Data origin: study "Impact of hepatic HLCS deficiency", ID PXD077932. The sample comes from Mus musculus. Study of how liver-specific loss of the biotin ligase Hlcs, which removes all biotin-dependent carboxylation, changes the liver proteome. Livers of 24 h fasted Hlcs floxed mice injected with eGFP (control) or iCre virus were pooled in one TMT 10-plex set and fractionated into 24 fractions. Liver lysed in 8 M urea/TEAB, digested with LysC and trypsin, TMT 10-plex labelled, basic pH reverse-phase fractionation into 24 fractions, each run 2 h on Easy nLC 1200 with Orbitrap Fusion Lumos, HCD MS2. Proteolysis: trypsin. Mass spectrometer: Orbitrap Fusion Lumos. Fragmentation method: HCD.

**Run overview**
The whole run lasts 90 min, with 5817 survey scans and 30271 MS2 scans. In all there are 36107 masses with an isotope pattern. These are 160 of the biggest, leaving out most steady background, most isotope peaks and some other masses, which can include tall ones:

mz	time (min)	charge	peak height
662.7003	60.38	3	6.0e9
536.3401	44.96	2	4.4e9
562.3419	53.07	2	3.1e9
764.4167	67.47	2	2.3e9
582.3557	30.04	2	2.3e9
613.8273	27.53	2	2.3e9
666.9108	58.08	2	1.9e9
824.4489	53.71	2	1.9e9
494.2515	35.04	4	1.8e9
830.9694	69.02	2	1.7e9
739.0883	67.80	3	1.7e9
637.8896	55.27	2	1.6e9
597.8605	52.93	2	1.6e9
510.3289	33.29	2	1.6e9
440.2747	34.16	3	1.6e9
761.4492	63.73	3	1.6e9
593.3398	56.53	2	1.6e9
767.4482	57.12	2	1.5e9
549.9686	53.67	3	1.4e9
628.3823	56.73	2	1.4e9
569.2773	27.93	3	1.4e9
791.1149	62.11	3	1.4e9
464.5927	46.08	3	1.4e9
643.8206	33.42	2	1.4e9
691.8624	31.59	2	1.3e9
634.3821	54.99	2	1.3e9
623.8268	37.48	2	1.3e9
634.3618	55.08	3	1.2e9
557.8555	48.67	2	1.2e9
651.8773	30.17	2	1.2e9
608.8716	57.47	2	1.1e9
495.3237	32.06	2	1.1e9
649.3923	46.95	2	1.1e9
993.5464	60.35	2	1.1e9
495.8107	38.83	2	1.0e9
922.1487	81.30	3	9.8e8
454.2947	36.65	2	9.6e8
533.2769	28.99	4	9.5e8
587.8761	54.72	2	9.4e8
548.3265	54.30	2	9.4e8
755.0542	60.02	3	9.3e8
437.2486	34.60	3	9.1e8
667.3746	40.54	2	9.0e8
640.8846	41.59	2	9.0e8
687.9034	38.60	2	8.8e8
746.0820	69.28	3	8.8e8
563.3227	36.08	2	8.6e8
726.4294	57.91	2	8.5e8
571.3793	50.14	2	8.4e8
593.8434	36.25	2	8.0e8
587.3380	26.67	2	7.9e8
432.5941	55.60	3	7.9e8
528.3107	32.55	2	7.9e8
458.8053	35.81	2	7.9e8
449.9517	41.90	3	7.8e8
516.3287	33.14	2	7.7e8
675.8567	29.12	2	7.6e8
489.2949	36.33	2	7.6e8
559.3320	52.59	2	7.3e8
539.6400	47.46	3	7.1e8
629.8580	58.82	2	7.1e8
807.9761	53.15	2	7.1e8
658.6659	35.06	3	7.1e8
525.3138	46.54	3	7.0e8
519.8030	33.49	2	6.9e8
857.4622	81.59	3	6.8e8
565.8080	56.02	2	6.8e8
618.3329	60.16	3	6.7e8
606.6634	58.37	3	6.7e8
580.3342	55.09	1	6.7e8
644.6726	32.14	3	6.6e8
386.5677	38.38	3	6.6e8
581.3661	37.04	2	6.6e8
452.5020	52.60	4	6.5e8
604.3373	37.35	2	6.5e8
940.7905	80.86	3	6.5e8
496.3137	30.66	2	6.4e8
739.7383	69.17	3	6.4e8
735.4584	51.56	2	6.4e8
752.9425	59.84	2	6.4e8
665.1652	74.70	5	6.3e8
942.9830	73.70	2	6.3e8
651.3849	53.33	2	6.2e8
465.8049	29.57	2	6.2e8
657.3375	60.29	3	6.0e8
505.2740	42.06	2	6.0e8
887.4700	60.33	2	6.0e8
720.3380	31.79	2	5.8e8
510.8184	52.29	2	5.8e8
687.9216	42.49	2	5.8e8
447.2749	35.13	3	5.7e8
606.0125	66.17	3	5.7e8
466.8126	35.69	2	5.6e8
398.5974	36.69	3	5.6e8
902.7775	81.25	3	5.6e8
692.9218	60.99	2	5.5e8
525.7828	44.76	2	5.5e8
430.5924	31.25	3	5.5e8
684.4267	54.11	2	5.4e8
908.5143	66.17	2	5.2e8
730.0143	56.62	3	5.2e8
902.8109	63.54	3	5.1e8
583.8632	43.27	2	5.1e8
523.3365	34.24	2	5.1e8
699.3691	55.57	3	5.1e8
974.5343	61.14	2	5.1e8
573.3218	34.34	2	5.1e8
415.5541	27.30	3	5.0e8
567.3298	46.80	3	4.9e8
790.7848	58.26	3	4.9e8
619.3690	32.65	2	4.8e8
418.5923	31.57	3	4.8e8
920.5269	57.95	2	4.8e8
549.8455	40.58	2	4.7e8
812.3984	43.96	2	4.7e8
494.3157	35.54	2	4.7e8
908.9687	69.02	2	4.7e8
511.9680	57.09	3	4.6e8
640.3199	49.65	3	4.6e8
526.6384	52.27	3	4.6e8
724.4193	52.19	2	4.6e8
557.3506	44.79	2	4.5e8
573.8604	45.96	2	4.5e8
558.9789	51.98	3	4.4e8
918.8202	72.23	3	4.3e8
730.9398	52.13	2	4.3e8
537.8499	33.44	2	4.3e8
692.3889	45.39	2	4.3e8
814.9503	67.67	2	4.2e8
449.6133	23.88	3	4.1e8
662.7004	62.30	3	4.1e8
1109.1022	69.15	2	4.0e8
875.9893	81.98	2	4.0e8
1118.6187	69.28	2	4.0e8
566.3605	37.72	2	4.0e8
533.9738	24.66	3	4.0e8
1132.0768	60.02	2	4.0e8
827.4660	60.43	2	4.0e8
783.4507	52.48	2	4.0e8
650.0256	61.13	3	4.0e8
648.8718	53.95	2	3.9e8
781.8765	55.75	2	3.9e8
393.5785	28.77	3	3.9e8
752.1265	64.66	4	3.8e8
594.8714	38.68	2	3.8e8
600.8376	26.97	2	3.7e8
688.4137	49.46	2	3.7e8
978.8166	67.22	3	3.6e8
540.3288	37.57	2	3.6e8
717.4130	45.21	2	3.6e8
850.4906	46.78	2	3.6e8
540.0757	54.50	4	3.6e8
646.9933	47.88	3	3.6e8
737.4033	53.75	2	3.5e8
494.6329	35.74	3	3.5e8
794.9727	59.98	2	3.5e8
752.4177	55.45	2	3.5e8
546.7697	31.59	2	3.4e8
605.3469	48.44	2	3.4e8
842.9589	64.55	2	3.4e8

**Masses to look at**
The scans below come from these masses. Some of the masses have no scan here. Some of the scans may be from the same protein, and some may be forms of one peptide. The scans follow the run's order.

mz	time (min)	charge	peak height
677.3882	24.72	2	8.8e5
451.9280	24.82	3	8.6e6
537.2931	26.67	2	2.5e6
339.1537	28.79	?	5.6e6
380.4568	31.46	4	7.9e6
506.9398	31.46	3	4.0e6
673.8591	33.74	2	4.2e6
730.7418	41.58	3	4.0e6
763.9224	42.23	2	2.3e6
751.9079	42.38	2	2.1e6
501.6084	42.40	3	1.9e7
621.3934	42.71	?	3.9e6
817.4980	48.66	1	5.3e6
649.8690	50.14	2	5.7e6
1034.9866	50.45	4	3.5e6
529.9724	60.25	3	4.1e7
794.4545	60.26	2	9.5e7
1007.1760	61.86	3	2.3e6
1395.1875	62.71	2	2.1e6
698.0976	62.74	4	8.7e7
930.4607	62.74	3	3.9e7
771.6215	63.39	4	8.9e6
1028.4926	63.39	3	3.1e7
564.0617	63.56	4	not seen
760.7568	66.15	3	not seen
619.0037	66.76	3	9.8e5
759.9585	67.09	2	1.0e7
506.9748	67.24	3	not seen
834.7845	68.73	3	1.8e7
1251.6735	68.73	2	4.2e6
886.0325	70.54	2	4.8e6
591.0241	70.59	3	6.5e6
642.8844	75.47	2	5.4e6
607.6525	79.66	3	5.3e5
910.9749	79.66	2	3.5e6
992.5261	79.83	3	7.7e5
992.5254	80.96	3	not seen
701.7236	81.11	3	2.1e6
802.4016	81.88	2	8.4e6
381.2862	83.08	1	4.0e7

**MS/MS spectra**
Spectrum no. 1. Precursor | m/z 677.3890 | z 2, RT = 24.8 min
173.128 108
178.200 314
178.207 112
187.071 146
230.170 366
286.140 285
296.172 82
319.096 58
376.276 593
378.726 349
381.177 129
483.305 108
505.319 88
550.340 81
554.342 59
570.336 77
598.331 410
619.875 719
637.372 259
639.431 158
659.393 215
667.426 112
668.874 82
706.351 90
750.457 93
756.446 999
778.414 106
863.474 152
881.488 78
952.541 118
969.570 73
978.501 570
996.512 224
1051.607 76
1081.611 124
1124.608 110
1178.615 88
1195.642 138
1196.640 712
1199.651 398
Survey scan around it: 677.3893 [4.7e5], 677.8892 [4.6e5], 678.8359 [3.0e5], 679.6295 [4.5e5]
Explained peaks:
mz,ion
187.071,b2
230.170,whole tag
286.140,b3
376.276,y1
378.726,y5^2
381.177,internal PPAD
570.336,a6
598.331,b6
619.875,y10^2
659.393,y4
668.874,prec-17^2
756.446,y5
863.474,b9
952.541,y7-17
969.570,y7
978.501,b10
1051.607,y8-17
Call: DAVVGRPPADK[TMT6plex]
Chance of being right: 0.99

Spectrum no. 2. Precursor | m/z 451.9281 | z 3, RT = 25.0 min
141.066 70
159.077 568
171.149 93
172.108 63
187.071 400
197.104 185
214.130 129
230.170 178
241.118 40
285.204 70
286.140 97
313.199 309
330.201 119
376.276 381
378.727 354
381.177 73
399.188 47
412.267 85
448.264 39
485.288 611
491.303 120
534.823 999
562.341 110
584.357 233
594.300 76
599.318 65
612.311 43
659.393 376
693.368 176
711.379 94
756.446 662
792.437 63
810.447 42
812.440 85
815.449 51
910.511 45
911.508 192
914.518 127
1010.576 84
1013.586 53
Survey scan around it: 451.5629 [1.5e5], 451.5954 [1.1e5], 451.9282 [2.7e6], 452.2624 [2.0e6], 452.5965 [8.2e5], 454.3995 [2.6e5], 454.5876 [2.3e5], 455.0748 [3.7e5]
Same neutral mass as scan 1, in a different charge state and at about the same time. Recurring here: that scan's b2, b3, y1, y4, y5 and y5^2.
Explained peaks:
mz,ion
159.077,a2
187.071,b2
214.130,internal GR
230.170,whole tag
286.140,b3
313.199,internal VGR
330.201,y4^2
376.276,y1
378.727,y5^2
381.177,internal PPAD
412.267,internal VVGR
448.264,y6-17^2
485.288,y7^2
491.303,y2
534.823,y8^2
562.341,y3
584.357,y9^2
659.393,y4
756.446,y5
792.437,b8
Call: DAVVGRPPADK[TMT6plex]
Chance of being right: 0.99

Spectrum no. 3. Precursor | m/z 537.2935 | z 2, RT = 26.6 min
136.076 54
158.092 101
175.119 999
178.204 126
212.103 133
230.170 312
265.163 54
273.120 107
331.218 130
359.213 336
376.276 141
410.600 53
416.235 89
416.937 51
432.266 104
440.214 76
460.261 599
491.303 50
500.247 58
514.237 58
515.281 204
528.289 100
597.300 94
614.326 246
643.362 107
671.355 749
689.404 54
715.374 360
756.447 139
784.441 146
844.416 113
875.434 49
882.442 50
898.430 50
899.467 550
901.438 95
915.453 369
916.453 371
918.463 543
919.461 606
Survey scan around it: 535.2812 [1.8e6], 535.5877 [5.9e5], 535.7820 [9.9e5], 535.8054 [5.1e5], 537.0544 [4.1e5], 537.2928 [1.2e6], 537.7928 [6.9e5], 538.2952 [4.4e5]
Explained peaks:
mz,ion
158.092,y1-17
175.119,y1
212.103,internal PN
230.170,whole tag
273.120,y2-17
331.218,a1
359.213,b1
432.266,a2
440.214,internal PNLD
460.261,b2
500.247,y4-17
528.289,prec-18^2
597.300,y5-17
614.326,y5
643.362,a4
671.355,b4
715.374,y6
756.447,a5
784.441,b5
882.442,b6-17
899.467,b6
Call: [TMT6plex]-ETPNLDR
Chance of being right: 0.99

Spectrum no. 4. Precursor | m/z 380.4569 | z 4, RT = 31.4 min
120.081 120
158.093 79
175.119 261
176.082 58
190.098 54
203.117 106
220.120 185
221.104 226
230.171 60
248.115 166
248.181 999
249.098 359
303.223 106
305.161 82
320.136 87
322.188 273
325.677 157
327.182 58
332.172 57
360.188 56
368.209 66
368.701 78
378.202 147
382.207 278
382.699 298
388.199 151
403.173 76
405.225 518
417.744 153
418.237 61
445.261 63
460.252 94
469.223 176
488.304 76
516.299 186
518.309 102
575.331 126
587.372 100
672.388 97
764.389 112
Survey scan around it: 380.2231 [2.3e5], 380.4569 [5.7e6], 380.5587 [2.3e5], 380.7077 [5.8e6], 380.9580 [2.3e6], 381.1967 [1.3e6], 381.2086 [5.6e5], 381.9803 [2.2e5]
Explained peaks:
mz,ion
120.081,immonium F
158.093,y1-17
175.119,y1
230.171,whole tag
305.161,y2-17
322.188,y2
325.677,b4-17^2
382.207,b5-18^2
382.699,b5-17^2
405.225,y3-64
460.252,b7-18^2
469.223,y3
518.309,y4-64
575.331,y5-64
764.389,b5-17
Call: [TMT6plex]-QHATNVGIM[Oxidation]FR
Chance of being right: 0.90

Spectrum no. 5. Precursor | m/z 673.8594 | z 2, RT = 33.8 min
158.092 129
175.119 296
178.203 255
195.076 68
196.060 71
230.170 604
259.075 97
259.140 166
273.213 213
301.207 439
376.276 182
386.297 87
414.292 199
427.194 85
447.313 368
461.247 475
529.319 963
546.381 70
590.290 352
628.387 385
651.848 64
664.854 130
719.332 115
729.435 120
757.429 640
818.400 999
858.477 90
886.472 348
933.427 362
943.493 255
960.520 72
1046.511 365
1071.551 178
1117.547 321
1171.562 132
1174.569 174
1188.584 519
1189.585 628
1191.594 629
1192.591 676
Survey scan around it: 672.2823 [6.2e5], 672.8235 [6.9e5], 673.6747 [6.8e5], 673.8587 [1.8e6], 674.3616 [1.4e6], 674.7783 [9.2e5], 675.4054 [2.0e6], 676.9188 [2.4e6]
Explained peaks:
mz,ion
158.092,y1-17
175.119,y1
230.170,whole tag
259.140,y2-17
273.213,a1
301.207,b1
386.297,a2
414.292,b2
461.247,y4
529.319,b3
590.290,y5
628.387,b4
664.854,prec-18^2
719.332,y6
729.435,a5
757.429,b5
818.400,y7
858.477,a6
886.472,b6
933.427,y8
943.493,b7
1046.511,y9
1071.551,b8
Call: [TMT6plex]-AIDVEQ[Deamidated]GQTR
Chance of being right: 0.99

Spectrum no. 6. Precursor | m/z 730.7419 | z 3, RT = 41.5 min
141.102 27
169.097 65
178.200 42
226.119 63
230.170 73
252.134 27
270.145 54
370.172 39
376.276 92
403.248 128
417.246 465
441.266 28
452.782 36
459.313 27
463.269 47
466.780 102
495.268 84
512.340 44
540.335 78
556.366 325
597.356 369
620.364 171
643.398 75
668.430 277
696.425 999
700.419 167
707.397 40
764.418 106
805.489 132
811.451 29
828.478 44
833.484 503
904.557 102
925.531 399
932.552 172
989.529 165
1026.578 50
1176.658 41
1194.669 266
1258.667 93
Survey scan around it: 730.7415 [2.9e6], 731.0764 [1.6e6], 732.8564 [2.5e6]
Explained peaks:
mz,ion
141.102,internal PA-28
169.097,internal PA
226.119,internal PQ
230.170,whole tag
252.134,internal PAT-18
270.145,internal PAT
370.172,internal PQGS
376.276,y1
417.246,b7^2
441.266,b3
459.313,y2-64
463.269,y7-64^2
466.780,b8^2
495.268,y7^2
512.340,a4
540.335,b4
556.366,y3-64
597.356,b5
620.364,y3
643.398,y4-64
668.430,a6
696.425,b6
700.419,y5-64
707.397,y4
764.418,y5
805.489,a7
828.478,y6-64
833.484,b7
904.557,a8
925.531,y7-64
932.552,b8
989.529,y7
1026.578,y8-64
1194.669,y10-64
1258.667,y10
Call: [TMT6plex]-GPGVGVHVPATPQGSPM[Oxidation]K[TMT6plex]
Chance of being right: 0.99

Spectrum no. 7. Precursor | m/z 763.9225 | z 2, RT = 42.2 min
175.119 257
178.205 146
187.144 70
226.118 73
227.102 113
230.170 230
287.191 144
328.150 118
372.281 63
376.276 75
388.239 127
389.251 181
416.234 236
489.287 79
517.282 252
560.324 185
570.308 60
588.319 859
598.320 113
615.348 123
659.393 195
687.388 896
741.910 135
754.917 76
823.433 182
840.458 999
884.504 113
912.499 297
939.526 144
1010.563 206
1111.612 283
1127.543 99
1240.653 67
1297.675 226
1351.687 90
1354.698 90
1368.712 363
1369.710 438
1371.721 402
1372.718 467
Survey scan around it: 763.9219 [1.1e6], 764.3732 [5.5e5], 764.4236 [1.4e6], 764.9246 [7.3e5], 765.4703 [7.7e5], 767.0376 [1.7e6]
Explained peaks:
mz,ion
175.119,y1
226.118,internal PGA
227.102,internal PE
230.170,whole tag
287.191,b1
328.150,internal PET
388.239,a2
389.251,y3
416.234,b2
489.287,a3
517.282,b3
560.324,a4
570.308,b4-18
588.319,b4
598.320,y5-17
615.348,y5
659.393,a5
687.388,b5
754.917,prec-18^2
823.433,y8-17
840.458,y8
884.504,a8
912.499,b8
939.526,y9
1010.563,y10
1111.612,y11
1240.653,y12
Call: [TMT6plex]-GETAVPGAPETLR
Chance of being right: 0.99

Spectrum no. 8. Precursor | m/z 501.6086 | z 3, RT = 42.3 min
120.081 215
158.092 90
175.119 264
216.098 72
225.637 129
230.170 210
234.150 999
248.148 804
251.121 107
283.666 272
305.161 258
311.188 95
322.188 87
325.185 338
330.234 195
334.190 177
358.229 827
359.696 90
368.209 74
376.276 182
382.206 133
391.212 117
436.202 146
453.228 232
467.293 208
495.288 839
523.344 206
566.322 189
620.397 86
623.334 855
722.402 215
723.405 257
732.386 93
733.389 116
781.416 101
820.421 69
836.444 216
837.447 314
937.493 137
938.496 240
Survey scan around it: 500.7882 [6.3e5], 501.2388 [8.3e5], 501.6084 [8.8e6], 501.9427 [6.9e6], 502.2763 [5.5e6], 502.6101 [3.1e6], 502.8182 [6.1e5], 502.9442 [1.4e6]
Against scan 4, the neutral mass is about 15.99 Da lighter. Recurring here: scan 4's y1 and y2. Moved by the same mass: that scan's y3 to 453.228.
Explained peaks:
mz,ion
120.081,immonium F
158.092,y1-17
175.119,y1
216.098,internal TN
230.170,whole tag
248.148,b2^2
283.666,b3^2
305.161,y2-17
322.188,y2
325.185,b4-18^2
330.234,a1
334.190,b4^2
358.229,b1
382.206,b5-18^2
391.212,b5^2
436.202,y3-17
453.228,y3
467.293,a2
495.288,b2
566.322,b3
623.334,y5
722.402,y6
781.416,b5
836.444,y7
Call: [TMT6plex]-QHATNVGIMFR
Chance of being right: 0.99

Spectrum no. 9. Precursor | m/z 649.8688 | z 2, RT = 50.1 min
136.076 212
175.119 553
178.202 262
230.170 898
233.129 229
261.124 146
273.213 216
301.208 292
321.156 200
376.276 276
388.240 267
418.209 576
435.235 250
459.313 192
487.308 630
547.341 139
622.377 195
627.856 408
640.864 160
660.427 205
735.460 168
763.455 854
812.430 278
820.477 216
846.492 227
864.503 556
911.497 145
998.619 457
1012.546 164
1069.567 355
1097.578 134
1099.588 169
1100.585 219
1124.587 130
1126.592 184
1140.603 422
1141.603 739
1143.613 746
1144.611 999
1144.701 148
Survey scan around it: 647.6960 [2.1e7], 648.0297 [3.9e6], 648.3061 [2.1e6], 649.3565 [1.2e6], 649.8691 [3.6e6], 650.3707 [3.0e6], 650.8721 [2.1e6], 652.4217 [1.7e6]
Explained peaks:
mz,ion
136.076,immonium Y
175.119,y1
230.170,whole tag
321.156,y2-17
388.240,b2
418.209,y3-17
435.235,y3
459.313,a3
487.308,b3
640.864,prec-18^2
735.460,a5
763.455,b5
812.430,y6
846.492,b6-18
864.503,b6
911.497,y7
1012.546,y8
Call: [TMT6plex]-GTVYLTPYR
Chance of being right: 0.99

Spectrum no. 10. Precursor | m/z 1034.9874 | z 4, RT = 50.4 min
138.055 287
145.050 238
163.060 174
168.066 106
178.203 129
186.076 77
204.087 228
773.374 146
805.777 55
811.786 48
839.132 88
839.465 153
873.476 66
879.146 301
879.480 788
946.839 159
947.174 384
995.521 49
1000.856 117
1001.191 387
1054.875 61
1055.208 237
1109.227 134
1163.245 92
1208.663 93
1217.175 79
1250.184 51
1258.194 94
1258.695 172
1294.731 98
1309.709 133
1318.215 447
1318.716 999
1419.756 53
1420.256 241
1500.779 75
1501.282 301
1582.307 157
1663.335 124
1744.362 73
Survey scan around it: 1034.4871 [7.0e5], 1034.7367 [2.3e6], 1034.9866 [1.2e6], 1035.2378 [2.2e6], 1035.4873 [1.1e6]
Explained peaks: none made
Call: no confident match

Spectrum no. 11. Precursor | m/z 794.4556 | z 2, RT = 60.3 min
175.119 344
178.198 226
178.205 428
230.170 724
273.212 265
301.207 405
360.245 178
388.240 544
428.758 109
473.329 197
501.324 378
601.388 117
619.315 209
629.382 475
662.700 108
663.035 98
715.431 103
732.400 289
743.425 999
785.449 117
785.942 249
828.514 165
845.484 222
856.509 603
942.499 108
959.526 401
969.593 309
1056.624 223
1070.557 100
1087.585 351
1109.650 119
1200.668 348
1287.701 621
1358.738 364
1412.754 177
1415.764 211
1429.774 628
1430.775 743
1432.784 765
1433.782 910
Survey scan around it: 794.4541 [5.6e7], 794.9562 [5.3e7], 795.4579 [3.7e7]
Explained peaks:
mz,ion
175.119,y1
230.170,whole tag
273.212,a1
301.207,b1
360.245,a2
388.240,b2
473.329,a3
501.324,b3
601.388,a4
619.315,y6
629.382,b4
715.431,a5
732.400,y7
743.425,b5
785.449,prec-18^2
785.942,prec-17^2
828.514,a6
845.484,y8
856.509,b6
942.499,y9-17
959.526,y9
969.593,b7
1056.624,b8
1070.557,y10-17
1087.585,y10
1109.650,b9-18
1200.668,y11
1287.701,y12
Call: [TMT6plex]-ASLQNLLSASQAR
Chance of being right: 0.99

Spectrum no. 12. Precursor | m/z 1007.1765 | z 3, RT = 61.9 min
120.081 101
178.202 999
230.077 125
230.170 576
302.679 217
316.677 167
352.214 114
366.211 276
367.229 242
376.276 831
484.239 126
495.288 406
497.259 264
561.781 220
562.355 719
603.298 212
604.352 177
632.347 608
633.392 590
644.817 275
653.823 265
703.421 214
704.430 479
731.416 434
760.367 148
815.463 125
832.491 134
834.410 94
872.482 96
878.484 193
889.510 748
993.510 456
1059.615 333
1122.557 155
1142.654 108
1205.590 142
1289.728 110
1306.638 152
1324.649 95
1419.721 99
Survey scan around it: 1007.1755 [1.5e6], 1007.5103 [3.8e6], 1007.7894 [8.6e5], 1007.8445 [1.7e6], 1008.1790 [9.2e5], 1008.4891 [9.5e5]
Explained peaks:
mz,ion
120.081,immonium F
230.077,internal NN[Deamidated]
230.170,whole tag
316.677,b3^2
366.211,b4^2
367.229,b1
376.276,y1
495.288,b2
497.259,b6^2
561.781,b7^2
562.355,y2
603.298,b8-18^2
604.352,a3
632.347,b3
633.392,y3
653.823,b9-18^2
703.421,a4
704.430,y4
731.416,b4
815.463,y5-17
832.491,y5
872.482,y6-17
878.484,b5
889.510,y6
993.510,b6
1059.615,y8
1122.557,b7
1142.654,y9-64
1205.590,b8-18
1289.728,y10-64
1306.638,b9-18
1324.649,b9
1419.721,b10-18
Call: [TMT6plex]-HQHVFDETTLNN[Deamidated]FM[Oxidation]GLGQAAWK[TMT6plex]
Chance of being right: 0.50
Alternative assignments: [TMT6plex]-HQHVFDETTLN[Deamidated]NFM[Oxidation]GLGQAAWK[TMT6plex] 0.45

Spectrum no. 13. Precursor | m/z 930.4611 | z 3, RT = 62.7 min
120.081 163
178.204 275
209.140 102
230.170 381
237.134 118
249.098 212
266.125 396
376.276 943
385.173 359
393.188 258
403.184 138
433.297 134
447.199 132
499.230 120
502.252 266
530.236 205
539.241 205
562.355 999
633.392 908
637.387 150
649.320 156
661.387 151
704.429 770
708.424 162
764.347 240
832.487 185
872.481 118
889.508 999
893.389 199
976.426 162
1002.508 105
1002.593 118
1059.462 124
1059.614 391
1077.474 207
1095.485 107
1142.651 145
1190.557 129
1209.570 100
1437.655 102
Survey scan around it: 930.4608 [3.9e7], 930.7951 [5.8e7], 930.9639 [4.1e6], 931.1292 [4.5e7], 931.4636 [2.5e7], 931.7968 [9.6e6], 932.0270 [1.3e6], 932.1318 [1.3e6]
Explained peaks:
mz,ion
120.081,immonium F
209.140,internal HV-28
230.170,whole tag
237.134,internal HV
249.098,b2-17
266.125,b2
376.276,y1
385.173,b3-18
403.184,b3
447.199,b7^2
499.230,internal HVFD
502.252,b4
539.241,b9-18^2
562.355,y2
633.392,y3
649.320,b5
704.429,y4
764.347,b6
832.487,y5
872.481,y6-17
889.508,y6
893.389,b7
976.426,b8-18
1002.593,y7
1059.614,y8
1077.474,b9-18
1095.485,b9
1142.651,y9-64
1190.557,b10-18
Call: HQHVFDETTLNNFM[Oxidation]GLGQAAWK[TMT6plex]
Chance of being right: 0.99

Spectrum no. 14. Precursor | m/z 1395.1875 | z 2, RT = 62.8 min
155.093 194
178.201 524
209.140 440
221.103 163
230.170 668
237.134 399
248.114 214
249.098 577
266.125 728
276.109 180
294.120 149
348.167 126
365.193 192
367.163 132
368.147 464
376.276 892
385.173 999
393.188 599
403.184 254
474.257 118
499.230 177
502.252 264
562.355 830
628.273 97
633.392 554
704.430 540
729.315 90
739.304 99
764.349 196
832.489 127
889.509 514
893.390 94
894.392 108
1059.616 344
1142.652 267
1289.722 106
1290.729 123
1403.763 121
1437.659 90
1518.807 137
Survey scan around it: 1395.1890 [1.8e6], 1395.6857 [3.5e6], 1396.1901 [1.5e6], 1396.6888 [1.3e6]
The same neutral mass as scan 13, at another charge and at about the same time. The peaks in common include scan 13's b7, y1, y2, y3, y4, y5, y6 and y8.
Explained peaks:
mz,ion
209.140,internal HV-28
230.170,whole tag
237.134,internal HV
248.114,b2-18
249.098,b2-17
266.125,b2
365.193,internal QHV
376.276,y1
385.173,b3-18
403.184,b3
474.257,a4
499.230,internal HVFD
502.252,b4
562.355,y2
633.392,y3
704.430,y4
764.349,b6
832.489,y5
889.509,y6
893.390,b7
894.392,b15^2
1059.616,y8
1142.652,y9-64
1289.722,y10-64
1290.729,y10-64 isotope
1403.763,y11-64
Call: HQHVFDETTLNNFM[Oxidation]GLGQAAWK[TMT6plex]
Chance of being right: 0.99

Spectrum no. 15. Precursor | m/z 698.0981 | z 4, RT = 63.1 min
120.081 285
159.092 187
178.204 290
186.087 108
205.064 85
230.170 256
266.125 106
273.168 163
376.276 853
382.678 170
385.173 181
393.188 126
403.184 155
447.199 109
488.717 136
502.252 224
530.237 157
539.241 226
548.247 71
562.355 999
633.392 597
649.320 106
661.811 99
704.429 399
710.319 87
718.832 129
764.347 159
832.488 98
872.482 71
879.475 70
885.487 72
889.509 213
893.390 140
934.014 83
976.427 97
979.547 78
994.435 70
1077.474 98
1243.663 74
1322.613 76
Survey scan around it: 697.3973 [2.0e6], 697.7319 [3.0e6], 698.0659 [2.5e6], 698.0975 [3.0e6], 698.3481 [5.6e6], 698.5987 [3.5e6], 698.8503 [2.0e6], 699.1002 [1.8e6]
The same neutral mass as scan 13, at another charge and at about the same time. The peaks in common include that scan's b7, b7^2, y1, y2, y3, y4, y5 and y6.
Explained peaks:
mz,ion
120.081,immonium F
159.092,immonium W
186.087,internal GQ
205.064,internal M[Oxidation]G
230.170,whole tag
266.125,b2
273.168,y2-17^2
376.276,y1
382.678,b6^2
385.173,b3-18
403.184,b3
447.199,b7^2
488.717,b8-18^2
502.252,b4
539.241,b9-18^2
548.247,b9^2
562.355,y2
633.392,y3
649.320,b5
661.811,b11^2
704.429,y4
710.319,b12-17^2
718.832,b12^2
764.347,b6
832.488,y5
872.482,y6-17
889.509,y6
893.390,b7
976.427,b8-18
994.435,b8
1077.474,b9-18
1322.613,b11
Call: HQHVFDETTLNNFM[Oxidation]GLGQAAWK[TMT6plex]
Chance of being right: 0.99

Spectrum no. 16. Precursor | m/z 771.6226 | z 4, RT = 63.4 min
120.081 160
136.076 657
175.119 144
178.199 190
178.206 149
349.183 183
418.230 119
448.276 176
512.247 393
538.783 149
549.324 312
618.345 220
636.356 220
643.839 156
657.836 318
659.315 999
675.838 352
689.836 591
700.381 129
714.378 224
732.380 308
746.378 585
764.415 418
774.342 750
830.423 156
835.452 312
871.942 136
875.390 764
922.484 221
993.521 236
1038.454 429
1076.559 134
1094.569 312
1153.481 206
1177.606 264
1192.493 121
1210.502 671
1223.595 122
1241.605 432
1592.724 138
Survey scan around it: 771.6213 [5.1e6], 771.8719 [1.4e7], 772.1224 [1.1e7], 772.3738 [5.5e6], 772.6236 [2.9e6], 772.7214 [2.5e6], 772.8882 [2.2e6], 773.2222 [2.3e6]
Explained peaks:
mz,ion
120.081,immonium F
136.076,immonium Y
175.119,y1
349.183,y3
448.276,b2
512.247,y4
549.324,b3
618.345,b4-18
636.356,b4
659.315,y5
689.836,b11^2
746.378,b12^2
764.415,b5
774.342,y6
830.423,b14^2
835.452,b6
871.942,b15-18^2
875.390,y7
922.484,b7
993.521,b8
1038.454,y8
1076.559,b9-18
1094.569,b9
1153.481,y9
1177.606,b10-64
1192.493,y10-18
1210.502,y10
1223.595,b10-18
1241.605,b10
1592.724,y14
Call: [TMT6plex]-AFTSQASATM[Oxidation]HLPATIGDYTDFYSSR
Chance of being right: 0.99

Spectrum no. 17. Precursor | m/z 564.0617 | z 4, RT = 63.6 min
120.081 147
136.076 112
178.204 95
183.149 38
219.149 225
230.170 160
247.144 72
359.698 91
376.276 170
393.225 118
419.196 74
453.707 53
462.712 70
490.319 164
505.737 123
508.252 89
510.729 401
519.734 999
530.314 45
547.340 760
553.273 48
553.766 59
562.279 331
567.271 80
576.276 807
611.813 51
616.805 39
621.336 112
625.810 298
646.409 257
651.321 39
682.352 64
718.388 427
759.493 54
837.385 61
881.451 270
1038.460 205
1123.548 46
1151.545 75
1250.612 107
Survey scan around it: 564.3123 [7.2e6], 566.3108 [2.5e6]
Explained peaks:
mz,ion
230.170,whole tag
376.276,y1
419.196,b7^2
453.707,b8-18^2
462.712,b8^2
490.319,y2
510.729,b9-18^2
519.734,b9^2
530.314,y3-17
547.340,y3
567.271,b10-18^2
576.276,b10^2
616.805,b11-18^2
625.810,b11^2
646.409,y4
651.321,b5
682.352,b12^2
759.493,y5
837.385,b7
1038.460,b9
1123.548,a10
1151.545,b10
1250.612,b11
Call: ELRDHADSNIVIMLVGNK[TMT6plex]
Chance of being right: 0.99

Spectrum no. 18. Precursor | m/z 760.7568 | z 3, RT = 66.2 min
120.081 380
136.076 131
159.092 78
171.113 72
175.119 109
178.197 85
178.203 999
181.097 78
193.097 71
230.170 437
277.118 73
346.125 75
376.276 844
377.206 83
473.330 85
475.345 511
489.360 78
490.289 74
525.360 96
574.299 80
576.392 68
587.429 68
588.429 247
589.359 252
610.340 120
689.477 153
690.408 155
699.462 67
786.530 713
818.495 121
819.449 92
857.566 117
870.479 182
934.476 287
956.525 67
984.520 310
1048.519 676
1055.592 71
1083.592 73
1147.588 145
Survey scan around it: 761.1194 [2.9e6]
Explained peaks:
mz,ion
120.081,immonium F
230.170,whole tag
277.118,internal FE
346.125,internal TED
376.276,y1
377.206,b1
475.345,y2
490.289,b2
525.360,b3-64
588.429,y3
589.359,b3
689.477,y4
690.408,b4
786.530,y5
819.449,b5
857.566,y6
870.479,b6-64
934.476,b6
984.520,b7-64
1048.519,b7
1083.592,b8-64
1147.588,b8
Call: [TMT6plex]-M[Oxidation]LVTEDNVFEAPTLVK[TMT6plex]
Chance of being right: 0.99

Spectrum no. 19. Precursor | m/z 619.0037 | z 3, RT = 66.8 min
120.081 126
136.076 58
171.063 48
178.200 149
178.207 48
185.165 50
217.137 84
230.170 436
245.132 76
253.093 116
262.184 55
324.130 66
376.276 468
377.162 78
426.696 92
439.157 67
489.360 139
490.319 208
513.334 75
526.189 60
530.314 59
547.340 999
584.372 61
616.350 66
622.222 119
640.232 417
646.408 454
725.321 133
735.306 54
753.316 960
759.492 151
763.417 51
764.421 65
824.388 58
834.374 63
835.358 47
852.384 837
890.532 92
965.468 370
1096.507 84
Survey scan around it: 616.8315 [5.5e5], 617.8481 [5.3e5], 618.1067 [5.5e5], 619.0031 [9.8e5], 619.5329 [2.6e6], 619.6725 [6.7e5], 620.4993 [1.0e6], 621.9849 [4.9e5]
Relative to scan 17, the neutral mass is about 398.23 Da lighter. The peaks in common include scan 17's y1, y2, y3, y4 and y5. Moved by the same mass, divided by the ion's charge: that scan's b5 to 253.093 (b2 here), b7 to 439.157 (b4 here), b9 to 640.232 (b6 here), b10 to 753.316 (b7 here), b10^2 to 377.162 (b7^2 here).
Explained peaks:
mz,ion
217.137,internal IM-28
230.170,whole tag
245.132,internal IM
253.093,b2
324.130,b3
376.276,y1
377.162,b7^2
426.696,b8^2
439.157,b4
490.319,y2
526.189,b5
530.314,y3-17
547.340,y3
622.222,b6-18
640.232,b6
646.408,y4
725.321,a7
735.306,b7-18
753.316,b7
759.492,y5
824.388,a8
834.374,b8-18
835.358,b8-17
852.384,b8
890.532,y6
965.468,b9
1096.507,b10
Call: DHADSNIVIMLVGNK[TMT6plex]
Chance of being right: 0.99

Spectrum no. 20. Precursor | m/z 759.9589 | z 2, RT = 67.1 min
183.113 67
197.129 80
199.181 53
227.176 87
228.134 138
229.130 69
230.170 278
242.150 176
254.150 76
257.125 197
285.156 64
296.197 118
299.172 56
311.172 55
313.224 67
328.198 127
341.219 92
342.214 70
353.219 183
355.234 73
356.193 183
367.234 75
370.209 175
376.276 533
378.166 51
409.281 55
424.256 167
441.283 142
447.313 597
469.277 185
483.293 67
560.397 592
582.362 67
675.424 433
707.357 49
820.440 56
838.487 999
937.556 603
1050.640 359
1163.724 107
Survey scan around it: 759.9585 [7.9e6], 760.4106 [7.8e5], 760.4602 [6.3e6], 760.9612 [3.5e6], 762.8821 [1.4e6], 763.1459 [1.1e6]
Explained peaks:
mz,ion
199.181,internal LL-28
227.176,internal LL
228.134,b3
230.170,whole tag
242.150,internal GAL
285.156,b4
299.172,internal AVGA
328.198,a5
341.219,internal VGAL
355.234,internal GALL
356.193,b5
376.276,y1
378.166,internal VYD
441.283,a6
447.313,y2
469.277,b6
560.397,y3
582.362,b7
675.424,y4
838.487,y5
937.556,y6
1050.640,y7
1163.724,y8
Call: GAVGALLVYDIAK[TMT6plex]
Chance of being right: 0.99

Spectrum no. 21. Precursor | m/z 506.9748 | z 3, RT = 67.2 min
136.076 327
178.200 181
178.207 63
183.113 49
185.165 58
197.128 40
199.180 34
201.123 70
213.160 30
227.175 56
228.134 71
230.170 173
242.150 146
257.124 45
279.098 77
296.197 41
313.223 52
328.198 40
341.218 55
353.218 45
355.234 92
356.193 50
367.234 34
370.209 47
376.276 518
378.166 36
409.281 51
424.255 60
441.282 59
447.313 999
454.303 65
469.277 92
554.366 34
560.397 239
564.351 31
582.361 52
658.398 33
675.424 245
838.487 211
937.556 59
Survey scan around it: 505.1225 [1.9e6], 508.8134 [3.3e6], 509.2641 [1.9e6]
The same neutral mass as scan 20, in a different charge state and at about the same time. Recurring here: scan 20's b6, b7, y1, y2, y3, y4, y5 and y6.
Explained peaks:
mz,ion
136.076,immonium Y
185.165,internal LV-28
199.180,internal LL-28
213.160,internal LV
227.175,internal LL
228.134,b3
230.170,whole tag
242.150,internal GAL
279.098,internal YD
328.198,a5
341.218,internal VGAL
355.234,internal GALL
356.193,b5
376.276,y1
378.166,internal VYD
441.282,a6
447.313,y2
469.277,b6
554.366,a7
560.397,y3
564.351,b7-18
582.361,b7
658.398,y4-17
675.424,y4
838.487,y5
937.556,y6
Call: GAVGALLVYDIAK[TMT6plex]
Chance of being right: 0.99

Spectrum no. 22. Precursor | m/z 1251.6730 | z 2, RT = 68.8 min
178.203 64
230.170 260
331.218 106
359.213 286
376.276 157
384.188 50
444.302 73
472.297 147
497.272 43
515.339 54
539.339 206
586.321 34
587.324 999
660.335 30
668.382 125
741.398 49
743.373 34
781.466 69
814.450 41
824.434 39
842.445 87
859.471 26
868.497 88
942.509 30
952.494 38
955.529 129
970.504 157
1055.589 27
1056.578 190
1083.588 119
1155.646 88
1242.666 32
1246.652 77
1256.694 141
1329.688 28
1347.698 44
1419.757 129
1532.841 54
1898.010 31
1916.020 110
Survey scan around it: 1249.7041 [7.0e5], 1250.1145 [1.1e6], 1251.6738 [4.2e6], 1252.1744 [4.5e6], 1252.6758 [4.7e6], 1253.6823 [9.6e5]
Explained peaks:
mz,ion
230.170,whole tag
331.218,a1
359.213,b1
376.276,y1
384.188,internal PGTQ
444.302,a2
472.297,b2
497.272,internal PGTQL
539.339,y2
587.324,b3
660.335,internal PGTQLY
668.382,y3
741.398,b5
781.466,y4
814.450,a6
824.434,b6-18
842.445,b6
868.497,y5
942.509,a7
952.494,b7-18
955.529,y6
970.504,b7
1055.589,a8
1056.578,y7
1083.588,b8
1155.646,y8
1242.666,prec-18^2
1246.652,b9
1256.694,y9
1329.688,b10-18
1347.698,b10
1419.757,y10
1532.841,y11
1898.010,y15-18
1916.020,y15
Call: [TMT6plex]-EIDPGTQLYTVTSSLEYK[TMT6plex]
Chance of being right: 0.99

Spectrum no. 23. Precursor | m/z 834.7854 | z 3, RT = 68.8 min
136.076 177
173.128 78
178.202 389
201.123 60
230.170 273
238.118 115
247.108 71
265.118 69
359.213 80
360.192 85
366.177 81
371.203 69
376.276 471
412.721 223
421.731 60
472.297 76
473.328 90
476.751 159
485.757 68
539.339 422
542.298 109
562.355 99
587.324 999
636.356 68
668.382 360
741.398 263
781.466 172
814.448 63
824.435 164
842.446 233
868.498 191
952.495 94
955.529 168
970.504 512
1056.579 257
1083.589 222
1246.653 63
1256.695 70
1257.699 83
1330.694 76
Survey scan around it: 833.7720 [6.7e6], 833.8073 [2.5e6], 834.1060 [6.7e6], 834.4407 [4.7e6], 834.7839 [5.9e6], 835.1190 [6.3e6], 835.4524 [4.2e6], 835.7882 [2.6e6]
Same neutral mass as scan 22, in a different charge state and at about the same time. Recurring here: scan 22's y1, y2, y3, y4, y5, y6, y7 and y9.
Explained peaks:
mz,ion
136.076,immonium Y
173.128,internal TV-28
201.123,internal TV
230.170,whole tag
247.108,internal YT-18
265.118,internal YT
359.213,b1
376.276,y1
472.297,b2
539.339,y2
587.324,b3
668.382,y3
741.398,b5
781.466,y4
814.448,a6
824.435,b6-18
842.446,b6
868.498,y5
952.495,b7-18
955.529,y6
970.504,b7
1056.579,y7
1083.589,b8
1246.653,b9
1256.695,y9
1257.699,y9 isotope
Call: [TMT6plex]-EIDPGTQLYTVTSSLEYK[TMT6plex]
Chance of being right: 0.99

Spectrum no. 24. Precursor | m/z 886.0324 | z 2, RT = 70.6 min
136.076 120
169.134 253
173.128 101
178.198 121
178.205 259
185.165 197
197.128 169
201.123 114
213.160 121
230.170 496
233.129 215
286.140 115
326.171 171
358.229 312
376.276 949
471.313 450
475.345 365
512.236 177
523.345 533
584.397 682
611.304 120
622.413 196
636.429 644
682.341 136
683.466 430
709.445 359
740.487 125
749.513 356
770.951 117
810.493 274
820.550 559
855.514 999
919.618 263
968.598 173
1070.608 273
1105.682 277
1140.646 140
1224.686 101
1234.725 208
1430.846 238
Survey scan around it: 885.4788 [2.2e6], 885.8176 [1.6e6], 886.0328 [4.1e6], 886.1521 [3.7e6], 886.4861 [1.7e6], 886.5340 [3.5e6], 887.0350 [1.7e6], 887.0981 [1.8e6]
Explained peaks:
mz,ion
185.165,a2
213.160,b2
230.170,whole tag
286.140,internal VEG
326.171,internal PVE
376.276,y1
512.236,internal PVEGE
523.345,y2
611.304,internal PVEGEV
636.429,y3
749.513,y4
770.951,y12-18^2
820.550,y5
919.618,y6
1105.682,y8
1234.725,y9
1430.846,y11
Call: VLQPVEGEVAILFK[TMT6plex]
Chance of being right: 0.99

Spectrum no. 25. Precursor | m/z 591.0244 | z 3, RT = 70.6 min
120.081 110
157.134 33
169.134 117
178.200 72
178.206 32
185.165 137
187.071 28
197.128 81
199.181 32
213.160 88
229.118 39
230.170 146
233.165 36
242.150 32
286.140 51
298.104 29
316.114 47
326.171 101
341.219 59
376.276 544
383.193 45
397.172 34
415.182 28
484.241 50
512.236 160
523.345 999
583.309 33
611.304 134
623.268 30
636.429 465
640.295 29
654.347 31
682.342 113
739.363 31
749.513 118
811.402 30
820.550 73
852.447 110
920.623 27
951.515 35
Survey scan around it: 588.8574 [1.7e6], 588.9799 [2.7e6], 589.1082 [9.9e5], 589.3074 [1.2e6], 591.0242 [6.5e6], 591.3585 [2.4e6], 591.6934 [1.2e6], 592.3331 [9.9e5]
Same neutral mass as scan 24, in a different charge state and at about the same time. The peaks in common include scan 24's b2, y1, y2, y3, y4 and y5.
Explained peaks:
mz,ion
120.081,immonium F
169.134,internal PV-28
185.165,a2
187.071,internal EG
197.128,internal PV
213.160,b2
229.118,internal VE
230.170,whole tag
242.150,internal LQ
286.140,internal VEG
298.104,internal EGE-18
316.114,internal EGE
326.171,internal PVE
341.219,b3
376.276,y1
383.193,internal PVEG
415.182,internal VEGE
512.236,internal PVEGE
523.345,y2
611.304,internal PVEGEV
636.429,y3
749.513,y4
820.550,y5
852.447,b8
951.515,b9
Call: VLQPVEGEVAILFK[TMT6plex]
Chance of being right: 0.99

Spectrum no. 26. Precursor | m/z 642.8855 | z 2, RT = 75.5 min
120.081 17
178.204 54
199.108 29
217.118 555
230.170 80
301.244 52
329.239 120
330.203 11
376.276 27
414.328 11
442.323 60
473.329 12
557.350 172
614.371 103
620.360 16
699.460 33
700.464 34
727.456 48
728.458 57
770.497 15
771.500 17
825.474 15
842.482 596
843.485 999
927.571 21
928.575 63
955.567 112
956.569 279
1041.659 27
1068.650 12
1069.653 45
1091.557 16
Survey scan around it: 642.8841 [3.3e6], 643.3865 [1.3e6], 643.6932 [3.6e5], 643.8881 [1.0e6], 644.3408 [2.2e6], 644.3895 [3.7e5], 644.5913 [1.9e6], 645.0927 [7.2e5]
Explained peaks:
mz,ion
199.108,y2-18
217.118,y2
230.170,whole tag
301.244,a1
329.239,b1
330.203,y3
414.328,a2
442.323,b2
557.350,b3
614.371,b4
699.460,a5
727.456,b5
842.482,b6
927.571,a7
955.567,b7
1068.650,b8
Call: [TMT6plex]-VIDGLDLLPT
Chance of being right: 0.99

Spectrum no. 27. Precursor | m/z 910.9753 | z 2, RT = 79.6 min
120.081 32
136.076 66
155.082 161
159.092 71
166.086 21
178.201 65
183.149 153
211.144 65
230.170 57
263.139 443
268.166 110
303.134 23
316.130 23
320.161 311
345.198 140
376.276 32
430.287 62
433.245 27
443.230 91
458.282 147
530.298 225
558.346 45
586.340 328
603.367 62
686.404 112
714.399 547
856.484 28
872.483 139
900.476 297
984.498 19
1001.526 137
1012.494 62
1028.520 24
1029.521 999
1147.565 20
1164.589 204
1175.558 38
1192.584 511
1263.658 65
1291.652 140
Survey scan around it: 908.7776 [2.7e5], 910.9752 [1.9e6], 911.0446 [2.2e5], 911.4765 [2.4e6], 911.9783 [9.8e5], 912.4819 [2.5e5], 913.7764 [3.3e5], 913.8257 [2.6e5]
Explained peaks:
mz,ion
120.081,immonium F
136.076,immonium Y
155.082,internal GP
159.092,immonium W
166.086,y1
183.149,internal PL-28
211.144,internal PL
230.170,whole tag
263.139,y2
268.166,internal PLG
316.130,internal WE
320.161,y3
345.198,b1
430.287,a2
433.245,y4
458.282,b2
530.298,y5
558.346,a3
586.340,b3
686.404,a4
714.399,b4
872.483,a5
900.476,b5
1001.526,a6
1012.494,b6-17
1029.521,b6
1164.589,a7
1175.558,b7-17
1192.584,b7
1263.658,a8
1291.652,b8
Call: [TMT6plex]-DIQQWEYVPLGPF
Chance of being right: 0.99

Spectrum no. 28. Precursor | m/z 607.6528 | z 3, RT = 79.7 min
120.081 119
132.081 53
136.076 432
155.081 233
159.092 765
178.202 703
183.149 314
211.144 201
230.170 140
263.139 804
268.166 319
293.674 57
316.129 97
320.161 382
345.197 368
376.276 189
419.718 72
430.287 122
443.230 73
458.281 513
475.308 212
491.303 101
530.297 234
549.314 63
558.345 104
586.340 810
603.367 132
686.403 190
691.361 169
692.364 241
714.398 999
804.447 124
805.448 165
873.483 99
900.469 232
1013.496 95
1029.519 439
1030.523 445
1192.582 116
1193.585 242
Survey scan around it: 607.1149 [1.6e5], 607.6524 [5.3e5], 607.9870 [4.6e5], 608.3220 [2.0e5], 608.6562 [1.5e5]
The same neutral mass as scan 27, at another charge and at about the same time. The peaks in common include that scan's b2, b3, b4, b6, b7, y2, y3 and y5.
Explained peaks:
mz,ion
120.081,immonium F
136.076,immonium Y
155.081,internal GP
159.092,immonium W
183.149,internal PL-28
211.144,internal PL
230.170,whole tag
263.139,y2
268.166,internal PLG
316.129,internal WE
320.161,y3
345.197,b1
430.287,a2
458.281,b2
530.297,y5
558.345,a3
586.340,b3
686.403,a4
714.398,b4
1029.519,b6
1030.523,b6 isotope
1192.582,b7
Call: [TMT6plex]-DIQQWEYVPLGPF
Chance of being right: 0.99

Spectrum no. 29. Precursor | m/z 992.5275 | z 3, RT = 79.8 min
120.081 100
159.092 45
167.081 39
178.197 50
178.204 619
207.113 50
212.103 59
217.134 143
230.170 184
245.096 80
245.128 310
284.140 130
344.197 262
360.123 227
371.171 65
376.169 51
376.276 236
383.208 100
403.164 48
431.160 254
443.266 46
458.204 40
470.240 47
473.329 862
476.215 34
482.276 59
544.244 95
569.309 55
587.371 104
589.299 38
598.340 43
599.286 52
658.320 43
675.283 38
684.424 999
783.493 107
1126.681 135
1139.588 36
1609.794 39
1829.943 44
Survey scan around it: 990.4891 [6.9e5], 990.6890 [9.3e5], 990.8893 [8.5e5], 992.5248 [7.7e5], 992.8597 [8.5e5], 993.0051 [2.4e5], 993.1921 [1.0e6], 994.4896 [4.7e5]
Explained peaks:
mz,ion
120.081,immonium F
159.092,immonium W
207.113,a2
212.103,internal PN
217.134,internal PF-28
230.170,whole tag
245.096,internal M[Oxidation]P
245.128,internal PF
284.140,internal PW
344.197,internal PFV
371.171,internal SPW
376.276,y1
383.208,internal PWV
443.266,internal PFVV
470.240,internal SPWV
473.329,y2
476.215,b5-18
482.276,internal PWVV
587.371,y3
589.299,b6-18
675.283,internal PMDALM[Oxidation]
684.424,y4
783.493,y5
1126.681,y8
Call: SFGTTISPWVVPMDALM[Oxidation]PFVVPNPK[TMT6plex]
Chance of being right: 0.60
Alternative assignments: SFGTTISPWVVPM[Oxidation]DALMPFVVPNPK[TMT6plex] 0.25

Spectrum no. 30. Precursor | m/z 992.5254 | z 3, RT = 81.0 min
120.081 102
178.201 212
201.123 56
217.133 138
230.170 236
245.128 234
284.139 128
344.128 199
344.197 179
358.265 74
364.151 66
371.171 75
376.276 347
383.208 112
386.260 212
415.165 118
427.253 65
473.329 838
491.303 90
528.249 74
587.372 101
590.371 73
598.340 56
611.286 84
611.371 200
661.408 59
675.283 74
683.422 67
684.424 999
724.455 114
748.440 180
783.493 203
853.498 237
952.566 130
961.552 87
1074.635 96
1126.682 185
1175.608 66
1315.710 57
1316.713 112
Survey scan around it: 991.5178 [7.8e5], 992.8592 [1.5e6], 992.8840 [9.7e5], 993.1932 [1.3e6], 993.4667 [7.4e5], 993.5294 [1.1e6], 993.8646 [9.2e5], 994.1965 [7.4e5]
Explained peaks:
mz,ion
120.081,immonium F
201.123,internal IS
217.133,internal PF-28
230.170,whole tag
245.128,internal PF
284.139,internal PW
344.128,internal PMD
344.197,internal PFV
358.265,y1-18
371.171,internal SPW
376.276,y1
383.208,internal PWV
415.165,internal PMDA
473.329,y2
528.249,internal PMDAL
587.372,y3
675.283,internal PMDALM[Oxidation]
684.424,y4
783.493,y5
1126.682,y8
1175.608,b11
Call: SFGTTISPWVVPMDALM[Oxidation]PFVVPNPK[TMT6plex]
Chance of being right: 0.55
Alternative assignments: SFGTTISPWVVPM[Oxidation]DALMPFVVPNPK[TMT6plex] 0.30

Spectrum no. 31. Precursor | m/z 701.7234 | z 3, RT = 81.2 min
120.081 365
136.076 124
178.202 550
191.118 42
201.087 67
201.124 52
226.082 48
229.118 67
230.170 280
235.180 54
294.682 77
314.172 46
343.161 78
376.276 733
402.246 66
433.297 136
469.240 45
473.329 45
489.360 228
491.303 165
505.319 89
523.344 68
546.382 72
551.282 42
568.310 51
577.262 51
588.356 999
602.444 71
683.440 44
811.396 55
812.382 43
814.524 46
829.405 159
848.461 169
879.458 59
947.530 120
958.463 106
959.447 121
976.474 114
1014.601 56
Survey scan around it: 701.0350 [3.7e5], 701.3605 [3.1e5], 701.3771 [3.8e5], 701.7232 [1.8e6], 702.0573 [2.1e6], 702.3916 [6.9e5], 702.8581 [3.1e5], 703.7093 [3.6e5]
Explained peaks:
mz,ion
120.081,immonium F
201.087,internal AE
201.124,internal VE-28
229.118,internal VE
230.170,whole tag
294.682,y3^2
314.172,internal IAE
343.161,internal VEN
376.276,y1
469.240,b5-18
491.303,y2
568.310,b6-18
588.356,y3
811.396,b8-18
812.382,b8-17
814.524,y5
829.405,b8
958.463,b9-18
959.447,b9-17
976.474,b9
1014.601,y7
Call: QTAVSVENFIAELLPDK[TMT6plex]
Chance of being right: 0.90

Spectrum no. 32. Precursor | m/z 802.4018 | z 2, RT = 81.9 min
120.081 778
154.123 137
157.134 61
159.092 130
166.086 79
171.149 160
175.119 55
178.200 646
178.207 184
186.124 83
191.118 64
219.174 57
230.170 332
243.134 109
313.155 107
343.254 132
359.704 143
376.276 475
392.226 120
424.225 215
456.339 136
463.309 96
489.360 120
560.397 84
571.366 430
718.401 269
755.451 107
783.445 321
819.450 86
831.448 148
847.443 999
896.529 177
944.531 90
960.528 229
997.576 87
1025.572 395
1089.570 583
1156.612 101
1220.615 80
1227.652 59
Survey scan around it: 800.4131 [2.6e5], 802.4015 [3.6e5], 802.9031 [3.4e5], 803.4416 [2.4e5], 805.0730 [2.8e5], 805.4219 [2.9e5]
Explained peaks:
mz,ion
120.081,immonium F
166.086,y1
230.170,whole tag
243.134,internal EL
313.155,y2
343.254,b1
456.339,b2
571.366,b3
718.401,b4
783.445,b5-64
819.450,a5
847.443,b5
896.529,b6-64
960.528,b6
1025.572,b7-64
1089.570,b7
1156.612,b8-64
1220.615,b8
1227.652,b9-64
Call: [TMT6plex]-LLDM[Oxidation]ELEMAFF
Chance of being right: 0.99

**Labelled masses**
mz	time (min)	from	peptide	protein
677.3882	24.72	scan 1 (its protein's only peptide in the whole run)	DAVVGRPPADK[TMT6plex]	Atl3 (rests on one peptide)
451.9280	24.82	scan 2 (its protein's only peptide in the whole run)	DAVVGRPPADK[TMT6plex]	Atl3 (rests on one peptide)
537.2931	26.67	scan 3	[TMT6plex]-ETPNLDR	Galns
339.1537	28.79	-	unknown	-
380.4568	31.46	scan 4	[TMT6plex]-QHATNVGIM[Oxidation]FR	Fah
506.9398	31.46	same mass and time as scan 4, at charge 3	[TMT6plex]-QHATNVGIM[Oxidation]FR	Fah
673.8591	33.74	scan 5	[TMT6plex]-AIDVEQ[Deamidated]GQTR	Fah
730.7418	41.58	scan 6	[TMT6plex]-GPGVGVHVPATPQGSPM[Oxidation]K[TMT6plex]	Tbcel
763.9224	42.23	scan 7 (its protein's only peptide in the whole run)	[TMT6plex]-GETAVPGAPETLR	Pgp (rests on one peptide)
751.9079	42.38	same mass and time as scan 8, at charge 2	[TMT6plex]-QHATNVGIMFR	Fah
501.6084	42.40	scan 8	[TMT6plex]-QHATNVGIMFR	Fah
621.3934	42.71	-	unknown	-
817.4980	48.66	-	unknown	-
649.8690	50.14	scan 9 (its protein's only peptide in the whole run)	[TMT6plex]-GTVYLTPYR	Wbp2 (rests on one peptide)
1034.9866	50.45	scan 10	unknown	-
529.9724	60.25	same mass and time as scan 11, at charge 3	[TMT6plex]-ASLQNLLSASQAR	Fah
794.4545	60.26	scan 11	[TMT6plex]-ASLQNLLSASQAR	Fah
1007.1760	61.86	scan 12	[TMT6plex]-HQHVFDETTLNN[Deamidated]FM[Oxidation]GLGQAAWK[TMT6plex] (site uncertain)	Fah
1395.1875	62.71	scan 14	HQHVFDETTLNNFM[Oxidation]GLGQAAWK[TMT6plex]	Fah
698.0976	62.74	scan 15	HQHVFDETTLNNFM[Oxidation]GLGQAAWK[TMT6plex]	Fah
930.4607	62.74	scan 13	HQHVFDETTLNNFM[Oxidation]GLGQAAWK[TMT6plex]	Fah
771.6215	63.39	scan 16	[TMT6plex]-AFTSQASATM[Oxidation]HLPATIGDYTDFYSSR	Fah
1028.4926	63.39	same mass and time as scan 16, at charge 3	[TMT6plex]-AFTSQASATM[Oxidation]HLPATIGDYTDFYSSR	Fah
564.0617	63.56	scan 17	ELRDHADSNIVIMLVGNK[TMT6plex]	Rab11b (or a close relative)
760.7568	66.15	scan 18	[TMT6plex]-M[Oxidation]LVTEDNVFEAPTLVK[TMT6plex]	Alcam
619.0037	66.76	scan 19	DHADSNIVIMLVGNK[TMT6plex]	Rab11b (or a close relative)
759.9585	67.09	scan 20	GAVGALLVYDIAK[TMT6plex]	Rab11b (or a close relative)
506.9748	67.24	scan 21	GAVGALLVYDIAK[TMT6plex]	Rab11b (or a close relative)
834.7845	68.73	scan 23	[TMT6plex]-EIDPGTQLYTVTSSLEYK[TMT6plex]	Alcam
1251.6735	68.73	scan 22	[TMT6plex]-EIDPGTQLYTVTSSLEYK[TMT6plex]	Alcam
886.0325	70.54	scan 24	VLQPVEGEVAILFK[TMT6plex]	Alcam
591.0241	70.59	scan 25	VLQPVEGEVAILFK[TMT6plex]	Alcam
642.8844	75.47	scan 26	[TMT6plex]-VIDGLDLLPT	Galns
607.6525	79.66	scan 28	[TMT6plex]-DIQQWEYVPLGPF	Fah
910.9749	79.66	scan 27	[TMT6plex]-DIQQWEYVPLGPF	Fah
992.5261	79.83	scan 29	SFGTTISPWVVPMDALM[Oxidation]PFVVPNPK[TMT6plex] (site uncertain)	Fah
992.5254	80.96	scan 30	SFGTTISPWVVPMDALM[Oxidation]PFVVPNPK[TMT6plex] (site uncertain)	Fah
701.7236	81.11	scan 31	QTAVSVENFIAELLPDK[TMT6plex]	Prrc1
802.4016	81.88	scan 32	[TMT6plex]-LLDM[Oxidation]ELEMAFF	Fah
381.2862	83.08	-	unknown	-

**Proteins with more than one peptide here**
- Scans 3 and 26: 2 peptides of N-acetylgalactosamine-6-sulfatase (Galns, Q571E4). These scans cover residues 52-58 and 360-369 of its 520 residues.
- Scans 4, 5, 8, 11, 12, 13, 14, 15, 16, 27, 28, 29, 30 and 32: 8 peptides of Fumarylacetoacetase (Fah, P35505). These scans cover residues 58-79, 83-95, 106-142, 195-205, 238-250, 254-278 and 372-381 of its 419 residues.
- Scans 17, 19, 20 and 21: 3 peptides of Ras-related protein Rab-11B (Rab11b, P46638). These scans cover residues 83-95 and 108-125 of its 218 residues. Each could also come from a close relative.
- Scans 18, 22, 23, 24 and 25: 3 peptides of CD166 antigen (Alcam, Q61490). These scans cover residues 114-129, 176-189 and 191-208 of its 583 residues.